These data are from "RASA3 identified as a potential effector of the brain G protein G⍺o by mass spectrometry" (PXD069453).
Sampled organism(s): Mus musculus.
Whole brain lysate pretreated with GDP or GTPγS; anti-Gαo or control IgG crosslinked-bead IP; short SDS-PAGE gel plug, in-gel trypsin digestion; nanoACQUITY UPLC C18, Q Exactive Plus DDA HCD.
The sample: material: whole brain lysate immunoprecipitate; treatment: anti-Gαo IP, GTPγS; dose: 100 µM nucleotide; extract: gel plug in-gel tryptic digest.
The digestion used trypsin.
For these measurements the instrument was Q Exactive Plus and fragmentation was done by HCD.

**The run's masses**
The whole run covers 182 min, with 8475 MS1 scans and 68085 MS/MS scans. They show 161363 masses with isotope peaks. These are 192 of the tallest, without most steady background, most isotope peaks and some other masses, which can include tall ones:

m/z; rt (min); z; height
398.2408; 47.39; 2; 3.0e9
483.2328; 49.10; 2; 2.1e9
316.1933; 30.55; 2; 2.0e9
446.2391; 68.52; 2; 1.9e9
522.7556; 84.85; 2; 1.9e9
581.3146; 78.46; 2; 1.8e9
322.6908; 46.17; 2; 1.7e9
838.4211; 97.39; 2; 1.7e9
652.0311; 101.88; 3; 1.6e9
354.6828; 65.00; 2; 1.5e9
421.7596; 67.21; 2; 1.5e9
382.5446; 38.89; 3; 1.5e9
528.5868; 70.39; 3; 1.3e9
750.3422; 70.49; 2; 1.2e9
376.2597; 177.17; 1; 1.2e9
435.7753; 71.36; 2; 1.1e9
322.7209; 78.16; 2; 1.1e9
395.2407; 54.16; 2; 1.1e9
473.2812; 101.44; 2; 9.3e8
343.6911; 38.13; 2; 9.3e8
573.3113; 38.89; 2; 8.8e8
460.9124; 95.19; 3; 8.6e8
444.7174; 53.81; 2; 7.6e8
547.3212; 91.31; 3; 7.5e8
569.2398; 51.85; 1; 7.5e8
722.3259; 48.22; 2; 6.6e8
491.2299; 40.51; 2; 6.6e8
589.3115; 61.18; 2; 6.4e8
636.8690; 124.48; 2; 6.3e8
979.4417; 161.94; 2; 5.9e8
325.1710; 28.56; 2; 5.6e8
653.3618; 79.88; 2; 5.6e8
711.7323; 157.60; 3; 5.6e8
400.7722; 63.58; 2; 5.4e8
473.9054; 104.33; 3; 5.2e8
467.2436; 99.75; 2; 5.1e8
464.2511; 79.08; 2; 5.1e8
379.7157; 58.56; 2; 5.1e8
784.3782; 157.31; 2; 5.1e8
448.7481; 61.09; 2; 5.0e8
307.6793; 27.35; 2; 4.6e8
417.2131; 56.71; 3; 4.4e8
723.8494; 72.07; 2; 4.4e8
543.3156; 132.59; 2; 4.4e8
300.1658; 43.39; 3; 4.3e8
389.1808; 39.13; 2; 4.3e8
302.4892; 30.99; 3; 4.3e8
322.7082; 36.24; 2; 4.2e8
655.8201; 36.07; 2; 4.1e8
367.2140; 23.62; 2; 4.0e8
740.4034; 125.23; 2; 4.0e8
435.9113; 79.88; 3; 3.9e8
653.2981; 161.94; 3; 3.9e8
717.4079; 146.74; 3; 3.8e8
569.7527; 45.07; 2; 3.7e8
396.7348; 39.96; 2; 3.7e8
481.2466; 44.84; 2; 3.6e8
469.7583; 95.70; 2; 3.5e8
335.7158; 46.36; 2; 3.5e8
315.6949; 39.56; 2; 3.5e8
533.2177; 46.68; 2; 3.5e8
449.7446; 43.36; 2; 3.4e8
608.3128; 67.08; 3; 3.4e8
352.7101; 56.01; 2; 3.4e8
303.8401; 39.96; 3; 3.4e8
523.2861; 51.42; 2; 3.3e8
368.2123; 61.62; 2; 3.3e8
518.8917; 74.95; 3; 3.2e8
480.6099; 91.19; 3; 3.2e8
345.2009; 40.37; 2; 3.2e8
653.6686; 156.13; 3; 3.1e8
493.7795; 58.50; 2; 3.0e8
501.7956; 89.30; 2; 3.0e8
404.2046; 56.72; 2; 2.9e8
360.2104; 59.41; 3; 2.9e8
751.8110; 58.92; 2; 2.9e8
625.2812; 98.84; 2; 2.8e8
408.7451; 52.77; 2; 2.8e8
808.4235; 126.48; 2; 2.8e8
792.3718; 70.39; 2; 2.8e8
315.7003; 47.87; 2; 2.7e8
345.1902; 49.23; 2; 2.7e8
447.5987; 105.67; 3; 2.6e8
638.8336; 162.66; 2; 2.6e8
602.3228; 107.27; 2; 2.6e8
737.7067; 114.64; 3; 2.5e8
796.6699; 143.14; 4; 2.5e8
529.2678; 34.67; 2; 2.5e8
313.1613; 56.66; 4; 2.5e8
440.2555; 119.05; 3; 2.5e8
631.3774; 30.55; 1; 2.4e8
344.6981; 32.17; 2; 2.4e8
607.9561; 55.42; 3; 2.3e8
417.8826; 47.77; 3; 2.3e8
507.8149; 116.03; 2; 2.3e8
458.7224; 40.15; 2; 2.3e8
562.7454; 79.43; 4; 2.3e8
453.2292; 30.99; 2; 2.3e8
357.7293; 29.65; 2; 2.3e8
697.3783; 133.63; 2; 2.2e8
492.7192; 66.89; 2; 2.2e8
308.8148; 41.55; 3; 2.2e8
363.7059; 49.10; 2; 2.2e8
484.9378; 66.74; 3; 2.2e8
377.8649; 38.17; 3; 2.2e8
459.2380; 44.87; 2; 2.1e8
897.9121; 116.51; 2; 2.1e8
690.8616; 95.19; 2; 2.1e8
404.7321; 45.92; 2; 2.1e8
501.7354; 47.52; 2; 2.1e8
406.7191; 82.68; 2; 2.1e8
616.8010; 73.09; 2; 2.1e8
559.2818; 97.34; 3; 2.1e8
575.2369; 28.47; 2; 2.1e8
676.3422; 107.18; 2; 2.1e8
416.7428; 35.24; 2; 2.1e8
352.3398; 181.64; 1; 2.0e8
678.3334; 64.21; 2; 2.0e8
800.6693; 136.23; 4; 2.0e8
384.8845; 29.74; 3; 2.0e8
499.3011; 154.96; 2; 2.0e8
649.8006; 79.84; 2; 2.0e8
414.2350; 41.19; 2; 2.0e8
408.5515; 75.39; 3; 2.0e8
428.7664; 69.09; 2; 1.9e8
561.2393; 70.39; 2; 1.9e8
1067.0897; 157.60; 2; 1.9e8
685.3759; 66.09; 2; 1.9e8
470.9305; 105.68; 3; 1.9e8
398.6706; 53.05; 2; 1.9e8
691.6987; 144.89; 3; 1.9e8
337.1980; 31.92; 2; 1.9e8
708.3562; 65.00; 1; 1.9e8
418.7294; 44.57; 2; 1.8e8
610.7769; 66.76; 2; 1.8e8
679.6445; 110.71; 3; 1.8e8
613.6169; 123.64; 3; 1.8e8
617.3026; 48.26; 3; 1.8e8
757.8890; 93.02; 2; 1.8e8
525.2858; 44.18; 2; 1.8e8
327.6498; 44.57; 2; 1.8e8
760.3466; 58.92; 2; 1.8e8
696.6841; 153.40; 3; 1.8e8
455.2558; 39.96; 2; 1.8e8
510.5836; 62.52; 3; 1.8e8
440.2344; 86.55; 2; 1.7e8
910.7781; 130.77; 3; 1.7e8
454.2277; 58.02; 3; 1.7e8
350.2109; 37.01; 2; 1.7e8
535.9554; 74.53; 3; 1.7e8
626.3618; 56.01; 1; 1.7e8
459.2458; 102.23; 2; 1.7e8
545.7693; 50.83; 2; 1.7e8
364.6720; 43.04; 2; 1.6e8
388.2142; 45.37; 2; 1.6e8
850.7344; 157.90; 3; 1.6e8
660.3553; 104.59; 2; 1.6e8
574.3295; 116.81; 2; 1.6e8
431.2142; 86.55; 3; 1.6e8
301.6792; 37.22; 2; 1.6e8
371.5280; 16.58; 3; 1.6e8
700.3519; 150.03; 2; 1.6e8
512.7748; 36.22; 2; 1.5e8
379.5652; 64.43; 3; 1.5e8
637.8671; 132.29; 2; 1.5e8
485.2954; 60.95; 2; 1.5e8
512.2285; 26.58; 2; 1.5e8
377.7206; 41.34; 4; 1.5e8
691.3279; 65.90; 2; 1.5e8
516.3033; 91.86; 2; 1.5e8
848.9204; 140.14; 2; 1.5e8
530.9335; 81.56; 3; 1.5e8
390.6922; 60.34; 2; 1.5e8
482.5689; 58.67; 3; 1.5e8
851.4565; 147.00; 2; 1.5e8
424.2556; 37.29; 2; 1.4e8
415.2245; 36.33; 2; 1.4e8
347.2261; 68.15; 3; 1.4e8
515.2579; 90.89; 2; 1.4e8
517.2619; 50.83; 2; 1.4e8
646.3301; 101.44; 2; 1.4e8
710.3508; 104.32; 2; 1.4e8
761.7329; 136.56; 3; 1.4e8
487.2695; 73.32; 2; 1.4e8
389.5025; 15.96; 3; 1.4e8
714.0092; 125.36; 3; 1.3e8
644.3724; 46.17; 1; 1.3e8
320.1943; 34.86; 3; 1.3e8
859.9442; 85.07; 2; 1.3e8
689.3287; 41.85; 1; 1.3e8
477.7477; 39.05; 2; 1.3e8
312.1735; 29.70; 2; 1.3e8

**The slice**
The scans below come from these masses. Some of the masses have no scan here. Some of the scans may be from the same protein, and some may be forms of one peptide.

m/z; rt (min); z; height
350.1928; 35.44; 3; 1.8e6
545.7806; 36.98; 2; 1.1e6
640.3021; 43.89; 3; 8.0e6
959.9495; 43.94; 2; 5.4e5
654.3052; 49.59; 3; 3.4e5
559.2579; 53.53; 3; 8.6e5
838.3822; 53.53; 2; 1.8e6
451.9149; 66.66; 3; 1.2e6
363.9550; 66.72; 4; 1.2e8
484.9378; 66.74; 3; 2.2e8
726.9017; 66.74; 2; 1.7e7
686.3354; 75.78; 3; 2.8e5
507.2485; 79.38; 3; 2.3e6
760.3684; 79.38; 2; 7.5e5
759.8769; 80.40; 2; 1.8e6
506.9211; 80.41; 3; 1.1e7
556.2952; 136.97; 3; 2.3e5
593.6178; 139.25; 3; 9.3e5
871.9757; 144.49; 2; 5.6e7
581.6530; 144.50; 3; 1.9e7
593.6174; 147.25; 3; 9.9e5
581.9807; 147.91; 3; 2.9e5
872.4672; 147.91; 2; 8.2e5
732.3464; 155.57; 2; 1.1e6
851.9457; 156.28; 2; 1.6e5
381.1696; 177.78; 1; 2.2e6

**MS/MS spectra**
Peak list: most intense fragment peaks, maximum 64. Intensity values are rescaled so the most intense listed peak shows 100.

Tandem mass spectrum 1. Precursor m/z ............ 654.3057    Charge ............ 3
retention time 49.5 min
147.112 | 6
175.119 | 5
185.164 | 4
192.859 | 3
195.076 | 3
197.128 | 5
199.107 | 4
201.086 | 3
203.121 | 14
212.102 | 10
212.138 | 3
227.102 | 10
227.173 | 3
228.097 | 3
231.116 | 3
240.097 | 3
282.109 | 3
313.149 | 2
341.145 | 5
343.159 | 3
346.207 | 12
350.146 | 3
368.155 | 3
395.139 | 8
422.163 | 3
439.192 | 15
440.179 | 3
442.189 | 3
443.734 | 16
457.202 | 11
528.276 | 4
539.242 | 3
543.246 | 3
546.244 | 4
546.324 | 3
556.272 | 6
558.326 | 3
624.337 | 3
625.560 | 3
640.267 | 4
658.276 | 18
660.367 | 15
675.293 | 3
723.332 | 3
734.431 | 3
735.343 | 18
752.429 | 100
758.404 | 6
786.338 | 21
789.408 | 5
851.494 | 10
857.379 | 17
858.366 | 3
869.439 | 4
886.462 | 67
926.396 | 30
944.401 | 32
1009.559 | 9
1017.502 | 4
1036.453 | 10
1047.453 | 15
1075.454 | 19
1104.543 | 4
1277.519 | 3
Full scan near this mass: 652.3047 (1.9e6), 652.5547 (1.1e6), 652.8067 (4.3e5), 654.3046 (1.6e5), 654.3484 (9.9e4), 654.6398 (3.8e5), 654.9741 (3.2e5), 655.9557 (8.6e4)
Proposed peptide: [+42.0106]-ERNTDQASMPENTVAQK
Match confidence: 0.80
Other possibilities: none found
Explained peaks: y8 = 886.462, b8 = 944.401, b8-H2O = 926.396, b6 = 786.338, b9 = 1075.454, b5 = 658.276, b7 = 857.379, y8++ = 443.734, a9 = 1047.453, y6 = 660.367, y3 = 346.207, PE internal = 227.102, y1 = 147.112, y7 = 789.408, PEN internal = 341.145, y10 = 1104.543, y8-NH3 = 869.439, y9 = 1017.502, PE-CO internal = 199.107, b5-H2O = 640.267, y5 = 546.324, b4 = 543.246

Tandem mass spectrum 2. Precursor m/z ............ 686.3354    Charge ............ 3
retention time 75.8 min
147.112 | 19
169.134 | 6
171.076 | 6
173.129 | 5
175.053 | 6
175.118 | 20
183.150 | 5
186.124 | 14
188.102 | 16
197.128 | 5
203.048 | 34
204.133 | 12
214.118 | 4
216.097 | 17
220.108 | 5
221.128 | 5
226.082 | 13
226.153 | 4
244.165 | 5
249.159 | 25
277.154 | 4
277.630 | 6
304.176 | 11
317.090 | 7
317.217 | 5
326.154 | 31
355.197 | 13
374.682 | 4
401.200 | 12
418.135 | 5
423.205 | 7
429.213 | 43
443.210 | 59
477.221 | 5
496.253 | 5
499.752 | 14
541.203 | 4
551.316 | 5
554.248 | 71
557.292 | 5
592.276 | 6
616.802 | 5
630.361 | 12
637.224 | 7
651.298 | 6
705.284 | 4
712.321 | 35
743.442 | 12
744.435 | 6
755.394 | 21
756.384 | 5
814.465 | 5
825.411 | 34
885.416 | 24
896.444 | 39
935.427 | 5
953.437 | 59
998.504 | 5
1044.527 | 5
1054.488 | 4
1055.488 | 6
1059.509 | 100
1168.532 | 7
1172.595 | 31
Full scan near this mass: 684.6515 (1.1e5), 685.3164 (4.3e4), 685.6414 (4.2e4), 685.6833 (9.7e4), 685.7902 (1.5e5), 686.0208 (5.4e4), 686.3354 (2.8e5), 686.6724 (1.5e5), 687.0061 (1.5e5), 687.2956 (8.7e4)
Proposed peptide: RHEMPPHIYAISESAYR
Match confidence: 0.90
Other possibilities: none found
Explained peaks: y9 = 1059.509, b4 = 554.248, b7++ = 443.210, y8 = 896.444, y6 = 712.321, y7 = 825.411, b5++ = 326.154, y10 = 1172.595, IY-CO internal = 249.159, b7 = 885.416, y1 = 175.118, b8++ = 499.752, AISE internal = 401.200, b3 = 423.205, b4++ = 277.630, b5 = 651.298, b8 = 998.504, y4 = 496.253, b10++ = 616.802, IY internal = 277.154, b6++ = 374.682

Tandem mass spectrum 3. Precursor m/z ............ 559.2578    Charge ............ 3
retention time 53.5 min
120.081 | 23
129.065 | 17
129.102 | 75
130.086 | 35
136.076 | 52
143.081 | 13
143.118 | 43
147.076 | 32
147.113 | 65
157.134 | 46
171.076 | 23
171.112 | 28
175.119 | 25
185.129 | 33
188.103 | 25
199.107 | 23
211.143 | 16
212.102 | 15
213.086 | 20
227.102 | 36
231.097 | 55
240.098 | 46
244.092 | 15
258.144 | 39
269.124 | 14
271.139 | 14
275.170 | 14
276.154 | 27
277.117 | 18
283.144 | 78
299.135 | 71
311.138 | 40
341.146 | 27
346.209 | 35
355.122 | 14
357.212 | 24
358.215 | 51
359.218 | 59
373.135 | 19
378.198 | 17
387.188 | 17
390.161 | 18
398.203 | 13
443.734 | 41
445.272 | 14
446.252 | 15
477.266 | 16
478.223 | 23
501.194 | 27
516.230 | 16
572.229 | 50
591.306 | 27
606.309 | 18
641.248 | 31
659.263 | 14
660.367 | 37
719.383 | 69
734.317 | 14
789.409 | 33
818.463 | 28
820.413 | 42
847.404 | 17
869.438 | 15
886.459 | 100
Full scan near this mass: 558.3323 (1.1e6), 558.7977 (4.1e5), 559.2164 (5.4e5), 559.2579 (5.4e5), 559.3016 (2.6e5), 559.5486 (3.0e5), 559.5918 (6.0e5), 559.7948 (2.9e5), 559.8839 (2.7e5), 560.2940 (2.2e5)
Proposed peptide: [+42.0106]-NTDQASMPENTVAQK
Match confidence: 0.90
Other possibilities: none found
Explained peaks: y8 = 886.459, y1-H2O = 129.102, y1 = 147.113, b5 = 572.229, b2-H2O = 240.098, y8++ = 443.734, y2-NH3 = 258.144, y6 = 660.367, y3 = 346.209, y1-NH3 = 130.086, y7 = 789.409, b6-H2O = 641.248, b4 = 501.194, PEN internal = 341.146, b3 = 373.135, a1 = 129.065, y8-NH3 = 869.438, b3-H2O = 355.122, b6 = 659.263, y2 = 275.170, y4 = 445.272

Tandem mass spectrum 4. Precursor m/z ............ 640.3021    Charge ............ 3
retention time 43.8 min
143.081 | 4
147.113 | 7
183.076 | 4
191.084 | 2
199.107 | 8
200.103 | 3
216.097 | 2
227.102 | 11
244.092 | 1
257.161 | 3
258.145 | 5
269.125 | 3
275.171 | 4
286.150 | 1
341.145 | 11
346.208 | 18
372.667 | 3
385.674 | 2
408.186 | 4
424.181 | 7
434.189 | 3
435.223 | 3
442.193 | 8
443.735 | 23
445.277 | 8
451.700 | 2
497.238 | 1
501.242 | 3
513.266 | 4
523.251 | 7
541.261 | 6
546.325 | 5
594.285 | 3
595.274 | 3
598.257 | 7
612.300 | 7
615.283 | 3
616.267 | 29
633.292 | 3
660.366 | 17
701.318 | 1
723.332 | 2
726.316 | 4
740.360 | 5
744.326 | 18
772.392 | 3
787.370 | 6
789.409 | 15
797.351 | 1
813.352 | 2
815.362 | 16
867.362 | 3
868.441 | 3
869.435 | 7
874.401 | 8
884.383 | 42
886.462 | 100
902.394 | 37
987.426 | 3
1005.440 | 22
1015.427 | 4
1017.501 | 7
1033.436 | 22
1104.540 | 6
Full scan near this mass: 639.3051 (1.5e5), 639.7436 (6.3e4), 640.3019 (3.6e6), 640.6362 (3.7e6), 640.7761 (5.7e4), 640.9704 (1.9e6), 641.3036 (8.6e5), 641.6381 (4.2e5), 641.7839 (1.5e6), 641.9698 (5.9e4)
Relative to scan 3, this peptide measures about 243.13 Da heavier. The peaks in common include scan 3's y1, y2, y3, y4, y6, y7, y8 and y8++. Moved by the same mass: that scan's b3 to 616.267 (b5 here), b4 to 744.326 (b6 here), b5 to 815.362 (b7 here), b6 to 902.394 (b8 here).
Proposed peptide: ERNTDQASMPENTVAQK
Match confidence: 0.99
Other possibilities: none found
Explained peaks: y8 = 886.462, b8-H2O = 884.383, b8 = 902.394, b5 = 616.267, y8++ = 443.735, b9 = 1033.436, a9 = 1005.440, b6 = 744.326, y3 = 346.208, y6 = 660.366, b7 = 815.362, y7 = 789.409, PEN internal = 341.145, PE internal = 227.102, a8 = 874.401, PENT internal = 442.193, PE-CO internal = 199.107, y4 = 445.277, PENTVA internal = 612.300, y1 = 147.113, b5-H2O = 598.257, y8-NH3 = 869.435, y9 = 1017.501, a7 = 787.370, PENTV internal = 541.261, y10 = 1104.540, y2-NH3 = 258.145, y5 = 546.325, b9-H2O = 1015.427, b7++ = 408.186, y2 = 275.171, b6-H2O = 726.316, y2-H2O = 257.161, b2-NH3 = 269.125, QA internal = 200.103, b6++ = 372.667, y8-NH3++ = 435.223, b4 = 501.242, b8++ = 451.700, NT internal = 216.097, DQ internal = 244.092, b7-H2O = 797.351, y13-NH3++ = 701.318, b2 = 286.150

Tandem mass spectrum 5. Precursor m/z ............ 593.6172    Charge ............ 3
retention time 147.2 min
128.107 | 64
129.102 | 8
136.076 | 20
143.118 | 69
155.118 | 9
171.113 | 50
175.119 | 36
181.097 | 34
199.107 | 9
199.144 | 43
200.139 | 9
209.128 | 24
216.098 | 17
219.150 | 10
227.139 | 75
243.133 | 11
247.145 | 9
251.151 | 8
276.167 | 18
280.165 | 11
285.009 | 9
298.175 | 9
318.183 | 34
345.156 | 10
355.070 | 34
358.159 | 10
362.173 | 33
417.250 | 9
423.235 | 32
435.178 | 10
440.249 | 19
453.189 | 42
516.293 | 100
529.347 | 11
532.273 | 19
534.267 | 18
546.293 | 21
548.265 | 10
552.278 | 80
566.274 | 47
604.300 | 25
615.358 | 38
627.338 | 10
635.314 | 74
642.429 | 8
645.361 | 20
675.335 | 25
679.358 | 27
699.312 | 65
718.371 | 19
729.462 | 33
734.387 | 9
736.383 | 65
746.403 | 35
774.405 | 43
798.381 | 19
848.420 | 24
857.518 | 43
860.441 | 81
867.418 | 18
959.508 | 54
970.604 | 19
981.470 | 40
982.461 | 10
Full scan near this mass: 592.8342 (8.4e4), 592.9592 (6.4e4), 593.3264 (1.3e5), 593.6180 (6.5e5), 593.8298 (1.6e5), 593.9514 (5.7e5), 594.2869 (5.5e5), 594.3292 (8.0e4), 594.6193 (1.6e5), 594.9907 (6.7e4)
Proposed peptide: [+42.0106]-LC[+57.0215]HLLGMNVM[+15.9949]EFTR
Match confidence: 0.85
Other possibilities: none found
Explained peaks: y4 = 552.278, y5-CH4SO = 635.314, b6 = 736.383, y5 = 699.312, a1 = 128.107, b4 = 566.274, b3 = 453.189, b8 = 981.470, y1 = 175.119, y3 = 423.235, b5 = 679.358, y7-CH4SO = 848.420, y6 = 798.381, b6-H2O = 718.371, y4-H2O = 534.267, y2 = 276.167, b7 = 867.418, MNV internal = 345.156, b4-H2O = 548.265, b3-H2O = 435.178, y6-CH4SO = 734.387

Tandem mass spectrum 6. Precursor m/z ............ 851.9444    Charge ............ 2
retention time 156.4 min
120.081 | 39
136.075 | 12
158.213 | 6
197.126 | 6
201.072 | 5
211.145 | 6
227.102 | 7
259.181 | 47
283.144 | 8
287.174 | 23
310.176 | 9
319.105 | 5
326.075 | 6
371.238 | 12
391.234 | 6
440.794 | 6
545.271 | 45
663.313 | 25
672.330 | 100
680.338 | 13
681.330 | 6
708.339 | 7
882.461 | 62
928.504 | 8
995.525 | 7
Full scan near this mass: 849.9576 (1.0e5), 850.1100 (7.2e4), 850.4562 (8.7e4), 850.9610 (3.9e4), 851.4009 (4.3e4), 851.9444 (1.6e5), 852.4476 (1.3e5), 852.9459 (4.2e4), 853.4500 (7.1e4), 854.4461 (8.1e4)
Proposed peptide: [+26.0157]-FLSNGYIPIPGQQDK
Match confidence: 0.40
Other possibilities: none found
Explained peaks: y6 = 672.330, y8 = 882.461, a2 = 259.181, b5 = 545.271, imm. F = 120.081, b2 = 287.174, a6 = 680.338, imm. Y = 136.075, b6 = 708.339, IP internal = 211.145

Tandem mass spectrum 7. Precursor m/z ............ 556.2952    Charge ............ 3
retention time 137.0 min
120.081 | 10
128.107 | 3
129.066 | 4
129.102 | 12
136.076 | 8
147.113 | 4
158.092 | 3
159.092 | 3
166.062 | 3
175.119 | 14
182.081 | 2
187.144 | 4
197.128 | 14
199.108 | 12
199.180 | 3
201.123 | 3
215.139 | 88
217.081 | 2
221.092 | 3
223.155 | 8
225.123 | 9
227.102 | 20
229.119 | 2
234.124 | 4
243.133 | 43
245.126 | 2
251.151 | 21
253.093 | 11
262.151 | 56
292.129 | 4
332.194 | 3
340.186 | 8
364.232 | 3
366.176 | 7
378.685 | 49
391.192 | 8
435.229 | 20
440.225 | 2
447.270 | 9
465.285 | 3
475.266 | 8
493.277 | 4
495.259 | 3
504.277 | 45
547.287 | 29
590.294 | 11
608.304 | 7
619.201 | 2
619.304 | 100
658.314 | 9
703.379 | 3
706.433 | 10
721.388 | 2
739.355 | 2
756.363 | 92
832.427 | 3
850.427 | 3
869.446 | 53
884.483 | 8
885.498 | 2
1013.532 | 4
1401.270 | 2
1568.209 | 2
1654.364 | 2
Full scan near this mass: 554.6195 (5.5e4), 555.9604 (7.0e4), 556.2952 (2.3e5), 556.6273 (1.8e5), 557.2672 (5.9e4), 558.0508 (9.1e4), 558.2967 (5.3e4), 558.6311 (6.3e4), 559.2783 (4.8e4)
Proposed peptide: KQELEGILHDLESR
Match confidence: 0.99
Other possibilities: none found
Explained peaks: y5 = 619.304, y6 = 756.363, EL-CO internal = 215.139, y2 = 262.151, y7 = 869.446, y6++ = 378.685, y4 = 504.277, EL internal = 243.133, LH internal = 251.151, y7++ = 435.229, y1 = 175.119, HD internal = 253.093, b2-H2O++ = 120.081, EL-H2O internal = 225.123, LH-CO internal = 223.155, y3 = 391.192, LHD internal = 366.176, DL-CO internal = 201.123, y1-NH3 = 158.092, ILH internal = 364.232, y2-NH3 = 245.126, ES internal = 217.081, DL internal = 229.119

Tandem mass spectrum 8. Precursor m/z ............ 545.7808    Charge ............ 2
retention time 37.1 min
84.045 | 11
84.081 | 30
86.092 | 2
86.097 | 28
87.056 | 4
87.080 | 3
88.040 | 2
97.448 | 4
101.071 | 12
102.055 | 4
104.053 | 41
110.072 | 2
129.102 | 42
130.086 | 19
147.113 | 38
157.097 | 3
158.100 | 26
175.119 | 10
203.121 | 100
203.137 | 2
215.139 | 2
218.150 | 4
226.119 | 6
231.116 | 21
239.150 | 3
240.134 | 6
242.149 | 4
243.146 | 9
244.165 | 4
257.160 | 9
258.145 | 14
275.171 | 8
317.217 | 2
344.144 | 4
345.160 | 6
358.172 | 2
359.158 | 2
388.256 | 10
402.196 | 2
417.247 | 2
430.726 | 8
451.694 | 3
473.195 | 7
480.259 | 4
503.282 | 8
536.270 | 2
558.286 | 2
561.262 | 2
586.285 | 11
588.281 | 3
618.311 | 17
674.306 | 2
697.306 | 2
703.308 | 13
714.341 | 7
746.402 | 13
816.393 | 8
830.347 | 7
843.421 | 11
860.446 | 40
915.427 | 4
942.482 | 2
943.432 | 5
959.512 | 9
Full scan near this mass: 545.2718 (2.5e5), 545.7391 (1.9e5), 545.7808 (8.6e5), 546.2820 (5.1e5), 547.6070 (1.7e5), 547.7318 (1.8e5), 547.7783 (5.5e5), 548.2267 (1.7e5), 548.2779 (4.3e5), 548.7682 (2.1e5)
Proposed peptide: MVNKDDIQK
Match confidence: 0.99
Other possibilities: none found
Explained peaks: a2 = 203.121, y1-H2O = 129.102, imm. M = 104.053, y7 = 860.446, y1 = 147.113, imm. K-NH3 = 84.081, imm. L/I = 86.097, b2 = 231.116, y1-NH3 = 130.086, y5 = 618.311, y2-NH3 = 258.145, y6 = 746.402, b6 = 703.308, imm. Q = 101.071, y7-NH3 = 843.421, imm. Q-NH3 = 84.045, y3 = 388.256, y8 = 959.512, NK internal = 243.146, y2-H2O = 257.160, b7 = 816.393, y7++ = 430.726, y2 = 275.171, y4 = 503.282, b3 = 345.160, imm. N = 87.056, y8++ = 480.259, IQ internal = 242.149, DDI internal = 344.144, b5 = 588.281, imm. D = 88.040, NKD internal = 358.172, y8-NH3 = 942.482, KDD internal = 359.158

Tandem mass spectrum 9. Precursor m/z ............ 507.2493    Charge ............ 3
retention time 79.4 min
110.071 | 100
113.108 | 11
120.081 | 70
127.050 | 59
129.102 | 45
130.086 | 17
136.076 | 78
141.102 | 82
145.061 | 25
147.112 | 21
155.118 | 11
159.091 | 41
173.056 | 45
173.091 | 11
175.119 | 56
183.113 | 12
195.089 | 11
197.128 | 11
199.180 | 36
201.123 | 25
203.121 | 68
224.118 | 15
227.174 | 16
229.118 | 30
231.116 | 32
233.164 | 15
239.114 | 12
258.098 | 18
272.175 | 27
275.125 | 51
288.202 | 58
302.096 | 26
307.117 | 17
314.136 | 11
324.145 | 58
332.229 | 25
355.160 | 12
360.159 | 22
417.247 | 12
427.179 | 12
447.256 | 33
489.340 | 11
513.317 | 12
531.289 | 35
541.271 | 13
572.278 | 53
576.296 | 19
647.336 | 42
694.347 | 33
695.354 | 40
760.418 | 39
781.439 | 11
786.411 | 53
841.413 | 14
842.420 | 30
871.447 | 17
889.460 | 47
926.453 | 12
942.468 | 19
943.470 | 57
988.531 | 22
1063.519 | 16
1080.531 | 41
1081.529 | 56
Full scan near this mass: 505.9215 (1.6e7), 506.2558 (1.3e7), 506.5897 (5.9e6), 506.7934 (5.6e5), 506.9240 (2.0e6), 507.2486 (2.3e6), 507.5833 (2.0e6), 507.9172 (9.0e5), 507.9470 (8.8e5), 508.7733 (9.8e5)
Proposed peptide: GDEVMVELAEN[+0.9840]GKK
Match confidence: 0.99
Other possibilities: none found
Explained peaks: y8 = 889.460, b2 = 173.056, y1-H2O = 129.102, y6 = 647.336, y7 = 760.418, y4 = 447.256, b3 = 302.096, a2 = 145.061, y3 = 332.229, y9 = 988.531, y1 = 147.112, y5 = 576.296, y1-NH3 = 130.086, y8-H2O = 871.447

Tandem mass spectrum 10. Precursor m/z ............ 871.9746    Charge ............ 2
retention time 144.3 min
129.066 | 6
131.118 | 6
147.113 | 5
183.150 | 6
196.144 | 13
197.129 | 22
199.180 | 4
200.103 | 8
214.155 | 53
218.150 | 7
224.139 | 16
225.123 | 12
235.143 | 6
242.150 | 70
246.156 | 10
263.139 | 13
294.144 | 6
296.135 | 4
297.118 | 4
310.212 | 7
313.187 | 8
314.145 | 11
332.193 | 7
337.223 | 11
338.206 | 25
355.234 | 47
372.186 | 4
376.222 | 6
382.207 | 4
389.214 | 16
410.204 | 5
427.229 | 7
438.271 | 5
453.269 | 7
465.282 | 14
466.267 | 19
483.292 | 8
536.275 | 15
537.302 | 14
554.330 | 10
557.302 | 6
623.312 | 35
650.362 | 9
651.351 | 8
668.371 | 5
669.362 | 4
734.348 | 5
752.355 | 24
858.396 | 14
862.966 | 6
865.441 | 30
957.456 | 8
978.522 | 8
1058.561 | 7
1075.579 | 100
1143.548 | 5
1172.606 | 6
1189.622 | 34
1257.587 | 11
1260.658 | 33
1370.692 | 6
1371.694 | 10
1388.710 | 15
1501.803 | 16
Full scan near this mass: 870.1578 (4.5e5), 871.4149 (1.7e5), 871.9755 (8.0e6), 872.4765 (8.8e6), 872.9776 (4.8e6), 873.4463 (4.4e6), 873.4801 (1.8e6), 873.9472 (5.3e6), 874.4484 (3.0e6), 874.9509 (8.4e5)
Proposed peptide: QLLQANPILESFGNAK
Match confidence: 0.99
Other possibilities: none found
Explained peaks: y10 = 1075.579, b2 = 242.150, a2 = 214.155, b3 = 355.234, y6 = 623.312, y11 = 1189.622, y12 = 1260.658, y8 = 865.441, b3-NH3 = 338.206, y7 = 752.355, b4-NH3 = 466.267, y14 = 1501.803, b2-H2O = 224.139, y4 = 389.214, y13 = 1388.710, b5-NH3 = 537.302, b4-H2O = 465.282, b2-NH3 = 225.123, b3-H2O = 337.223, QAN internal = 314.145, y13-NH3 = 1371.694, b5 = 554.330, b6-H2O = 650.362, b6-NH3 = 651.351, y9 = 978.522, b4 = 483.292, LQA internal = 313.187, QA internal = 200.103, LQAN internal = 427.229, y2 = 218.150, PILE internal = 453.269, y10-NH3 = 1058.561, y3 = 332.193, y13-H2O = 1370.692, precursor-H2O++ = 862.966, b6 = 668.371, y7-H2O = 734.348, y1 = 147.113, NPIL internal = 438.271, y4-NH3 = 372.186

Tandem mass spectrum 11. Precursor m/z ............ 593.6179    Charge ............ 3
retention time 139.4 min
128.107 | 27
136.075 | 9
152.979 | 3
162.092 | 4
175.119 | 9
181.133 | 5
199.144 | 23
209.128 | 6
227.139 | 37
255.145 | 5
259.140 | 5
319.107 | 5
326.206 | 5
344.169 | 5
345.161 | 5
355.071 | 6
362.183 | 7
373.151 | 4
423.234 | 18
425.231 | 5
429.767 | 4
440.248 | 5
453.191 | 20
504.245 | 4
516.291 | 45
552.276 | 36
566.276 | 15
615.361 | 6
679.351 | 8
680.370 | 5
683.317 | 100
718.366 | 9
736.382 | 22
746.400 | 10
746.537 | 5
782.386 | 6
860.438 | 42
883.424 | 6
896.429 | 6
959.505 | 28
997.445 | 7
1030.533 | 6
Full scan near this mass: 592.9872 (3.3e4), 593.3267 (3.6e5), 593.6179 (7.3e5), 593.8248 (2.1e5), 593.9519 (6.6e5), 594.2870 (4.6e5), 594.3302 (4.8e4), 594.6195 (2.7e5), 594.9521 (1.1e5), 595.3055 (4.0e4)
The same precursor as scan 5, but 8 min earlier. A modification may sit on another residue here, which would move the fragments between the two sites. The peaks in common include scan 5's b3, b4, b5, b6, y1, y3 and y4.
Proposed peptide: [+42.0106]-LC[+57.0215]HLLGM[+15.9949]NVMEFTR
Match confidence: 0.85
Other possibilities: none found
Explained peaks: y5 = 683.317, y4 = 552.276, a1 = 128.107, b6 = 736.382, b3 = 453.191, y3 = 423.234, b4 = 566.276, b6-H2O = 718.366, y1 = 175.119, b5 = 679.351, y7 = 896.429, y6 = 782.386, b7 = 883.424, NVM internal = 345.161, GM[+15.9949]N internal = 319.107, y2-NH3 = 259.140

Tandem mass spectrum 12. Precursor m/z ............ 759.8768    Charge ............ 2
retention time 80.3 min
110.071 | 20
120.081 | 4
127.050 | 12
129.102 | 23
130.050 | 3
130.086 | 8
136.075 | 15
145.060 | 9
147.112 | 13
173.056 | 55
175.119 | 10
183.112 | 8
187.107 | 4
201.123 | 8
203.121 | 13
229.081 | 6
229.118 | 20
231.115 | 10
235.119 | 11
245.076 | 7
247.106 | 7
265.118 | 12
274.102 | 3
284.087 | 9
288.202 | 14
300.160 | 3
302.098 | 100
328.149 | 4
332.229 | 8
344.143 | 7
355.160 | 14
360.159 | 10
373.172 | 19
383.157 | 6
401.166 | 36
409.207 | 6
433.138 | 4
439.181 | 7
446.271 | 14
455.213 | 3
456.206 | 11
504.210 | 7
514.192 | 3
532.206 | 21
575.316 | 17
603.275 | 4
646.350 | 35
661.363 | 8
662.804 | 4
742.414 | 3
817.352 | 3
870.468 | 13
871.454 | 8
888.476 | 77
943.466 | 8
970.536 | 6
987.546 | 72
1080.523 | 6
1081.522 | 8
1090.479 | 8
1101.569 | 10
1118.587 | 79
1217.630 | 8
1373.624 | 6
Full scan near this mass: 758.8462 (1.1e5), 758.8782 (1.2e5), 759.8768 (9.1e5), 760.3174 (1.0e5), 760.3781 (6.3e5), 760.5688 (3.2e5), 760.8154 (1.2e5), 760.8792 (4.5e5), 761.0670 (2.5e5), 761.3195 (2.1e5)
Against scan 9, this peptide measures about 0.99 Da lighter. Shared peaks include scan 9's b2, b3, y1 and y3. Moved by the same mass: scan 9's y4 to 446.271, y5 to 575.316, y6 to 646.350, y8 to 888.476, y9 to 987.546.
Proposed peptide: GDEVMVELAENGKK
Match confidence: 0.99
Other possibilities: none found
Explained peaks: b3 = 302.098, y10 = 1118.587, y8 = 888.476, y9 = 987.546, b2 = 173.056, b4 = 401.166, y6 = 646.350, y1-H2O = 129.102, b5 = 532.206, EV internal = 229.118, a4 = 373.172, y5 = 575.316, y4 = 446.271, VM-CO internal = 203.121, y1 = 147.112, y8-H2O = 870.468, y10-NH3 = 1101.569, VM internal = 231.115, EVM internal = 360.159, a2 = 145.060, b3-H2O = 284.087, y8-NH3 = 871.454, y1-NH3 = 130.086, EV-CO internal = 201.123, y3 = 332.229, a5 = 504.210, DE internal = 245.076, DEV internal = 344.143, b4-H2O = 383.157, b5-H2O = 514.192, y7-NH3 = 742.414, a3 = 274.102

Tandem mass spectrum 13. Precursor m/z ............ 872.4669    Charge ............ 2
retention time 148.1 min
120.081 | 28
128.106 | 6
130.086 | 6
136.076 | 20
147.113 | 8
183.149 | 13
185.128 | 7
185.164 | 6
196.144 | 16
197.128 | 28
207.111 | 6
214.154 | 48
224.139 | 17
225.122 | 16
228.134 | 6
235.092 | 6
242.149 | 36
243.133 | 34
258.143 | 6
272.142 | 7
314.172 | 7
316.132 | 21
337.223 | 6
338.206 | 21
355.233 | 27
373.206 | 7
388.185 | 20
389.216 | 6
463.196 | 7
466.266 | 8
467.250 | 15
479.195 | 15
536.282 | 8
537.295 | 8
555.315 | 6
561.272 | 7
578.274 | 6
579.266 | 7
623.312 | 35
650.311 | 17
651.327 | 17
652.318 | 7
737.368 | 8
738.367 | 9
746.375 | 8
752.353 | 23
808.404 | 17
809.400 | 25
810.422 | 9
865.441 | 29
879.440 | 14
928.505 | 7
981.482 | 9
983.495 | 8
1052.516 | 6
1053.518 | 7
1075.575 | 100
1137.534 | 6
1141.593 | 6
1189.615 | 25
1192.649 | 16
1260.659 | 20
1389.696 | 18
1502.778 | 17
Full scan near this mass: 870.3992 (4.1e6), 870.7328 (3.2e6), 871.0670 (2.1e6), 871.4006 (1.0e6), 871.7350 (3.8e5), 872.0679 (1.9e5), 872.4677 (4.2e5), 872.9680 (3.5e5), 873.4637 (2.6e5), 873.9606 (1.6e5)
Relative to scan 10, this peptide measures about 0.98 Da heavier. Recurring here: scan 10's y1, y4, y6, y7, y8, y10, y11 and y12. Moved by the same mass: that scan's b5 to 555.315, y13 to 1389.696, y14 to 1502.778.
Proposed peptide: QLLQ[+0.9840]ANPILESFGNAK
Match confidence: 0.99
Other possibilities: none found
Explained peaks: y10 = 1075.575, a2 = 214.154, b2 = 242.149, y6 = 623.312, LQ[+0.9840] internal = 243.133, y8 = 865.441, imm. F = 120.081, b3 = 355.233, y11 = 1189.615, y7 = 752.353, b3-NH3 = 338.206, y12 = 1260.659, y13 = 1389.696, y14 = 1502.778, b2-H2O = 224.139, b2-NH3 = 225.122, b4-NH3 = 467.250, y1 = 147.113, y5 = 536.282, b4-H2O = 466.266, b5-H2O = 537.295, LQ[+0.9840]A internal = 314.172, y1-NH3 = 130.086, b3-H2O = 337.223, y4 = 389.216, b5 = 555.315

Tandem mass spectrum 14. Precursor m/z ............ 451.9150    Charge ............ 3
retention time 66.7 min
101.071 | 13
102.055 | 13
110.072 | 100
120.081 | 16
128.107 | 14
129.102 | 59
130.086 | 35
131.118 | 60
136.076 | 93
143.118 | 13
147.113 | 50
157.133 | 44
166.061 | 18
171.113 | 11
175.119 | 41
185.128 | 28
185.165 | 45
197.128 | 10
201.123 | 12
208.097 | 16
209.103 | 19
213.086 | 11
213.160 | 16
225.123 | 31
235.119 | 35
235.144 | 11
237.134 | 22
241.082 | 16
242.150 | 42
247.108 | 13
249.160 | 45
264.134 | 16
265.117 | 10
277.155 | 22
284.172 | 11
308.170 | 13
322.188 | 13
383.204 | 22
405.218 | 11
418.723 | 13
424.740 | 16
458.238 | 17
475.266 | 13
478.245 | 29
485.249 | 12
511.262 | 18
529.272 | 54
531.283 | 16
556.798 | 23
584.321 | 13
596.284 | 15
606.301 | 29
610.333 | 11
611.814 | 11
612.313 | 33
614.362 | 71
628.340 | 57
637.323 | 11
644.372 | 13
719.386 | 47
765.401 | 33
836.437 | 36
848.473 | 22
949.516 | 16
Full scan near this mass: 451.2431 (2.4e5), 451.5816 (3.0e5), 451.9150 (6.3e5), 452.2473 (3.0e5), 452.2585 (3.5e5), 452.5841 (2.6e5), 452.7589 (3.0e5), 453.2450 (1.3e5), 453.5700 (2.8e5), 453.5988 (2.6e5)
Proposed peptide: IQYLAHVASSHK
Match confidence: 0.99
Other possibilities: none found
Explained peaks: imm. H = 110.072, imm. Y = 136.076, y1-H2O = 129.102, y6 = 628.340, y5 = 529.272, y1 = 147.113, YL-CO internal = 249.160, LA-CO internal = 157.133, b2 = 242.150, y8 = 836.437, y1-NH3 = 130.086, y11-NH3++ = 612.313, y7 = 765.401, b2-NH3 = 225.123, LA internal = 185.128, y10++ = 556.798, HV internal = 237.134, y7++ = 383.204, YL internal = 277.155, AH internal = 209.103, y5-H2O = 511.262, y4 = 458.238, y9 = 949.516, LAH internal = 322.188, AHV internal = 308.170, y8++ = 418.723, y9++ = 475.266, VA-CO internal = 143.118, imm. Q = 101.071, YLAH internal = 485.249, y2 = 284.172, y6-H2O = 610.333, VA internal = 171.113, b3 = 405.218, y11-H2O++ = 611.814

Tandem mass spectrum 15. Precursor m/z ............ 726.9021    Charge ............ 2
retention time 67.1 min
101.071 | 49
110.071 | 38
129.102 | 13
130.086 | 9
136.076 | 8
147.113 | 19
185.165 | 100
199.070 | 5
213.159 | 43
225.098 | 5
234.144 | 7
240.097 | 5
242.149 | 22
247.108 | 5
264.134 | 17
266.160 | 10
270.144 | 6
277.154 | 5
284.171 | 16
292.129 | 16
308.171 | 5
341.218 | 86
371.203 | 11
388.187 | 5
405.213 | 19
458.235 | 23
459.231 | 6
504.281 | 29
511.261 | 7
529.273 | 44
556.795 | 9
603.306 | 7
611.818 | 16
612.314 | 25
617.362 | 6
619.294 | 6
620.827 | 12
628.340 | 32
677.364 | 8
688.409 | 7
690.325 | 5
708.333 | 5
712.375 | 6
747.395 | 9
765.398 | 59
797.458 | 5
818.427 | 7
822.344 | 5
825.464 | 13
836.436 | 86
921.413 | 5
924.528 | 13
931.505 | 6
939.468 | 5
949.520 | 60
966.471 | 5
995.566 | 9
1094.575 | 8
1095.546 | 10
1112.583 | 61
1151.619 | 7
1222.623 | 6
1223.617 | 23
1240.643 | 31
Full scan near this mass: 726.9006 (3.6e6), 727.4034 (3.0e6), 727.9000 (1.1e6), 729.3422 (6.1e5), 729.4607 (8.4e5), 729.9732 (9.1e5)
Against scan 14, the neutral mass is about 99.07 Da heavier. Recurring here: scan 14's y2, y4, y5, y6, y7, y8, y9 and y10++. Moved by the same mass: scan 14's b2 to 341.218 (b3 here), b3 to 504.281 (b4 here).
Proposed peptide: VIQYLAHVASSHK
Match confidence: 0.99
Other possibilities: none found
Explained peaks: a2 = 185.165, b3 = 341.218, y8 = 836.436, y10 = 1112.583, y9 = 949.520, y7 = 765.398, imm. Q = 101.071, y5 = 529.273, b2 = 213.159, imm. H = 110.071, y6 = 628.340, y11 = 1240.643, b4 = 504.281, y11-NH3++ = 612.314, y4 = 458.235, y11-NH3 = 1223.617, IQ internal = 242.149, y1 = 147.113, IQY internal = 405.213, QY-CO internal = 264.134, y11-H2O++ = 611.818, QY internal = 292.129, y2 = 284.171, y1-H2O = 129.102, b7 = 825.464, b8 = 924.528, y11++ = 620.827, y3 = 371.203, y2-H2O = 266.160, b9 = 995.566, y1-NH3 = 130.086, y10++ = 556.795, y7-H2O = 747.395, y12++ = 677.364, imm. Y = 136.076, y10-H2O = 1094.575, y8-H2O = 818.427, b11-H2O = 1151.619, y5-H2O = 511.261, y9-H2O = 931.505, b5 = 617.362, y11-H2O = 1222.623, YL internal = 277.154, AHV internal = 308.171, SH internal = 225.098

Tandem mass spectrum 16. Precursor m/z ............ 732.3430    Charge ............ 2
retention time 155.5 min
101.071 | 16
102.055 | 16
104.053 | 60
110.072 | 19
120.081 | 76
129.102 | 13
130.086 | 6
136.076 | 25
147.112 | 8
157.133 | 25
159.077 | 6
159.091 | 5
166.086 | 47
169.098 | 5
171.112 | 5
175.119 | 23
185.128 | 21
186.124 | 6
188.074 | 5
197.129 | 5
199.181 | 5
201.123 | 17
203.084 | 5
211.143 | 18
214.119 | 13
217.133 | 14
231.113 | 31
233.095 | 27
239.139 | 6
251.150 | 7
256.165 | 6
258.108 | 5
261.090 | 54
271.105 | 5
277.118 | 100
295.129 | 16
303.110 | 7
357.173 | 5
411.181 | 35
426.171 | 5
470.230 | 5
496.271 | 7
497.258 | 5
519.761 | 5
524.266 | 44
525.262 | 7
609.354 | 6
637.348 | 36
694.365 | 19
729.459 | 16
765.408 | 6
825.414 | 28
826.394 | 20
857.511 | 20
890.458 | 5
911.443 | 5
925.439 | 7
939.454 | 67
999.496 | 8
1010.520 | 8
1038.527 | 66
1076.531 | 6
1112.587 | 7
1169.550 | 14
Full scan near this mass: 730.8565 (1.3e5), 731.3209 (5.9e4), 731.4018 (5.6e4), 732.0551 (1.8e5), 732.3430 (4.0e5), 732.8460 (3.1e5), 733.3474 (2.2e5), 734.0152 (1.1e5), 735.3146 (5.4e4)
Proposed peptide: LC[+57.0215]HLLGMNVMEF
Match confidence: 0.99
Other possibilities: none found
Explained peaks: y2-H2O = 277.118, imm. F = 120.081, b8 = 939.454, b9 = 1038.527, imm. M = 104.053, ME internal = 261.090, y1 = 166.086, b4 = 524.266, b5 = 637.348, b3 = 411.181, b7 = 825.414, ME-CO internal = 233.095, b6 = 694.365, imm. H = 110.072, y2 = 295.129, imm. E = 102.055, b10 = 1169.550, NV internal = 214.119, a9 = 1010.520, HL internal = 251.150, a4 = 496.271, GMN internal = 303.110, a5 = 609.354, NV-CO internal = 186.124, b8++ = 470.230, y3 = 426.171, LG internal = 171.112, b9++ = 519.761

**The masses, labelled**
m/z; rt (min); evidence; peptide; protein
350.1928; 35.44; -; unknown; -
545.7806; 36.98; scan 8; MVNKDDIQK; Myh10
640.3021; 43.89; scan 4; ERNTDQASMPENTVAQK; Myh10
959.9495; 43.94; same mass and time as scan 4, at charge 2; ERNTDQASMPENTVAQK; Myh10
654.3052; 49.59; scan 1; [+42.0106]-ERNTDQASMPENTVAQK (uncertain); Myh10, if the peptide is right
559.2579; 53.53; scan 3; [+42.0106]-NTDQASMPENTVAQK; Myh10
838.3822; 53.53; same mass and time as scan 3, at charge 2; [+42.0106]-NTDQASMPENTVAQK; Myh10
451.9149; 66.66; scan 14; IQYLAHVASSHK; Myh10 (or a close relative)
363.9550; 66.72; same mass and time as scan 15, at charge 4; VIQYLAHVASSHK; Myh10 (or a close relative)
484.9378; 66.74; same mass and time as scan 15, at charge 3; VIQYLAHVASSHK; Myh10 (or a close relative)
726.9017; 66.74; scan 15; VIQYLAHVASSHK; Myh10 (or a close relative)
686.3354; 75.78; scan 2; RHEMPPHIYAISESAYR; Myh10
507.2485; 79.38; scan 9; GDEVMVELAEN[+0.9840]GKK; Myh10
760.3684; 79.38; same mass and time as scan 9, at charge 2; GDEVMVELAEN[+0.9840]GKK; Myh10
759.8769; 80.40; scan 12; GDEVMVELAENGKK; Myh10
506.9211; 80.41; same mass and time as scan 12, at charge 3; GDEVMVELAENGKK; Myh10
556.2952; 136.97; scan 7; KQELEGILHDLESR; a variant or close relative of Myh10
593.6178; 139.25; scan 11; [+42.0106]-LC[+57.0215]HLLGM[+15.9949]NVMEFTR; Myh10
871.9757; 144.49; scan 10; QLLQANPILESFGNAK; Myh10
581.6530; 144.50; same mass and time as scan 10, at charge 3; QLLQANPILESFGNAK; Myh10
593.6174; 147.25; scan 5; [+42.0106]-LC[+57.0215]HLLGMNVM[+15.9949]EFTR; Myh10
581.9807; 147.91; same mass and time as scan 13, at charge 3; QLLQ[+0.9840]ANPILESFGNAK; Myh10
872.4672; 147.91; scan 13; QLLQ[+0.9840]ANPILESFGNAK; Myh10
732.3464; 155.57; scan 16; LC[+57.0215]HLLGMNVMEF; Myh10
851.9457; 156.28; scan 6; [+26.0157]-FLSNGYIPIPGQQDK (only a guess); Myh10, if the peptide is right
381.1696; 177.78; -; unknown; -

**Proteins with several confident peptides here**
- Scans 2, 3, 4, 5, 7, 8, 9, 10, 11, 12, 13, 14, 15 and 16: 11 peptides of Myosin-10 (Myh10, Q61879) or of its close relatives. Scans 1 and 6 may belong here too.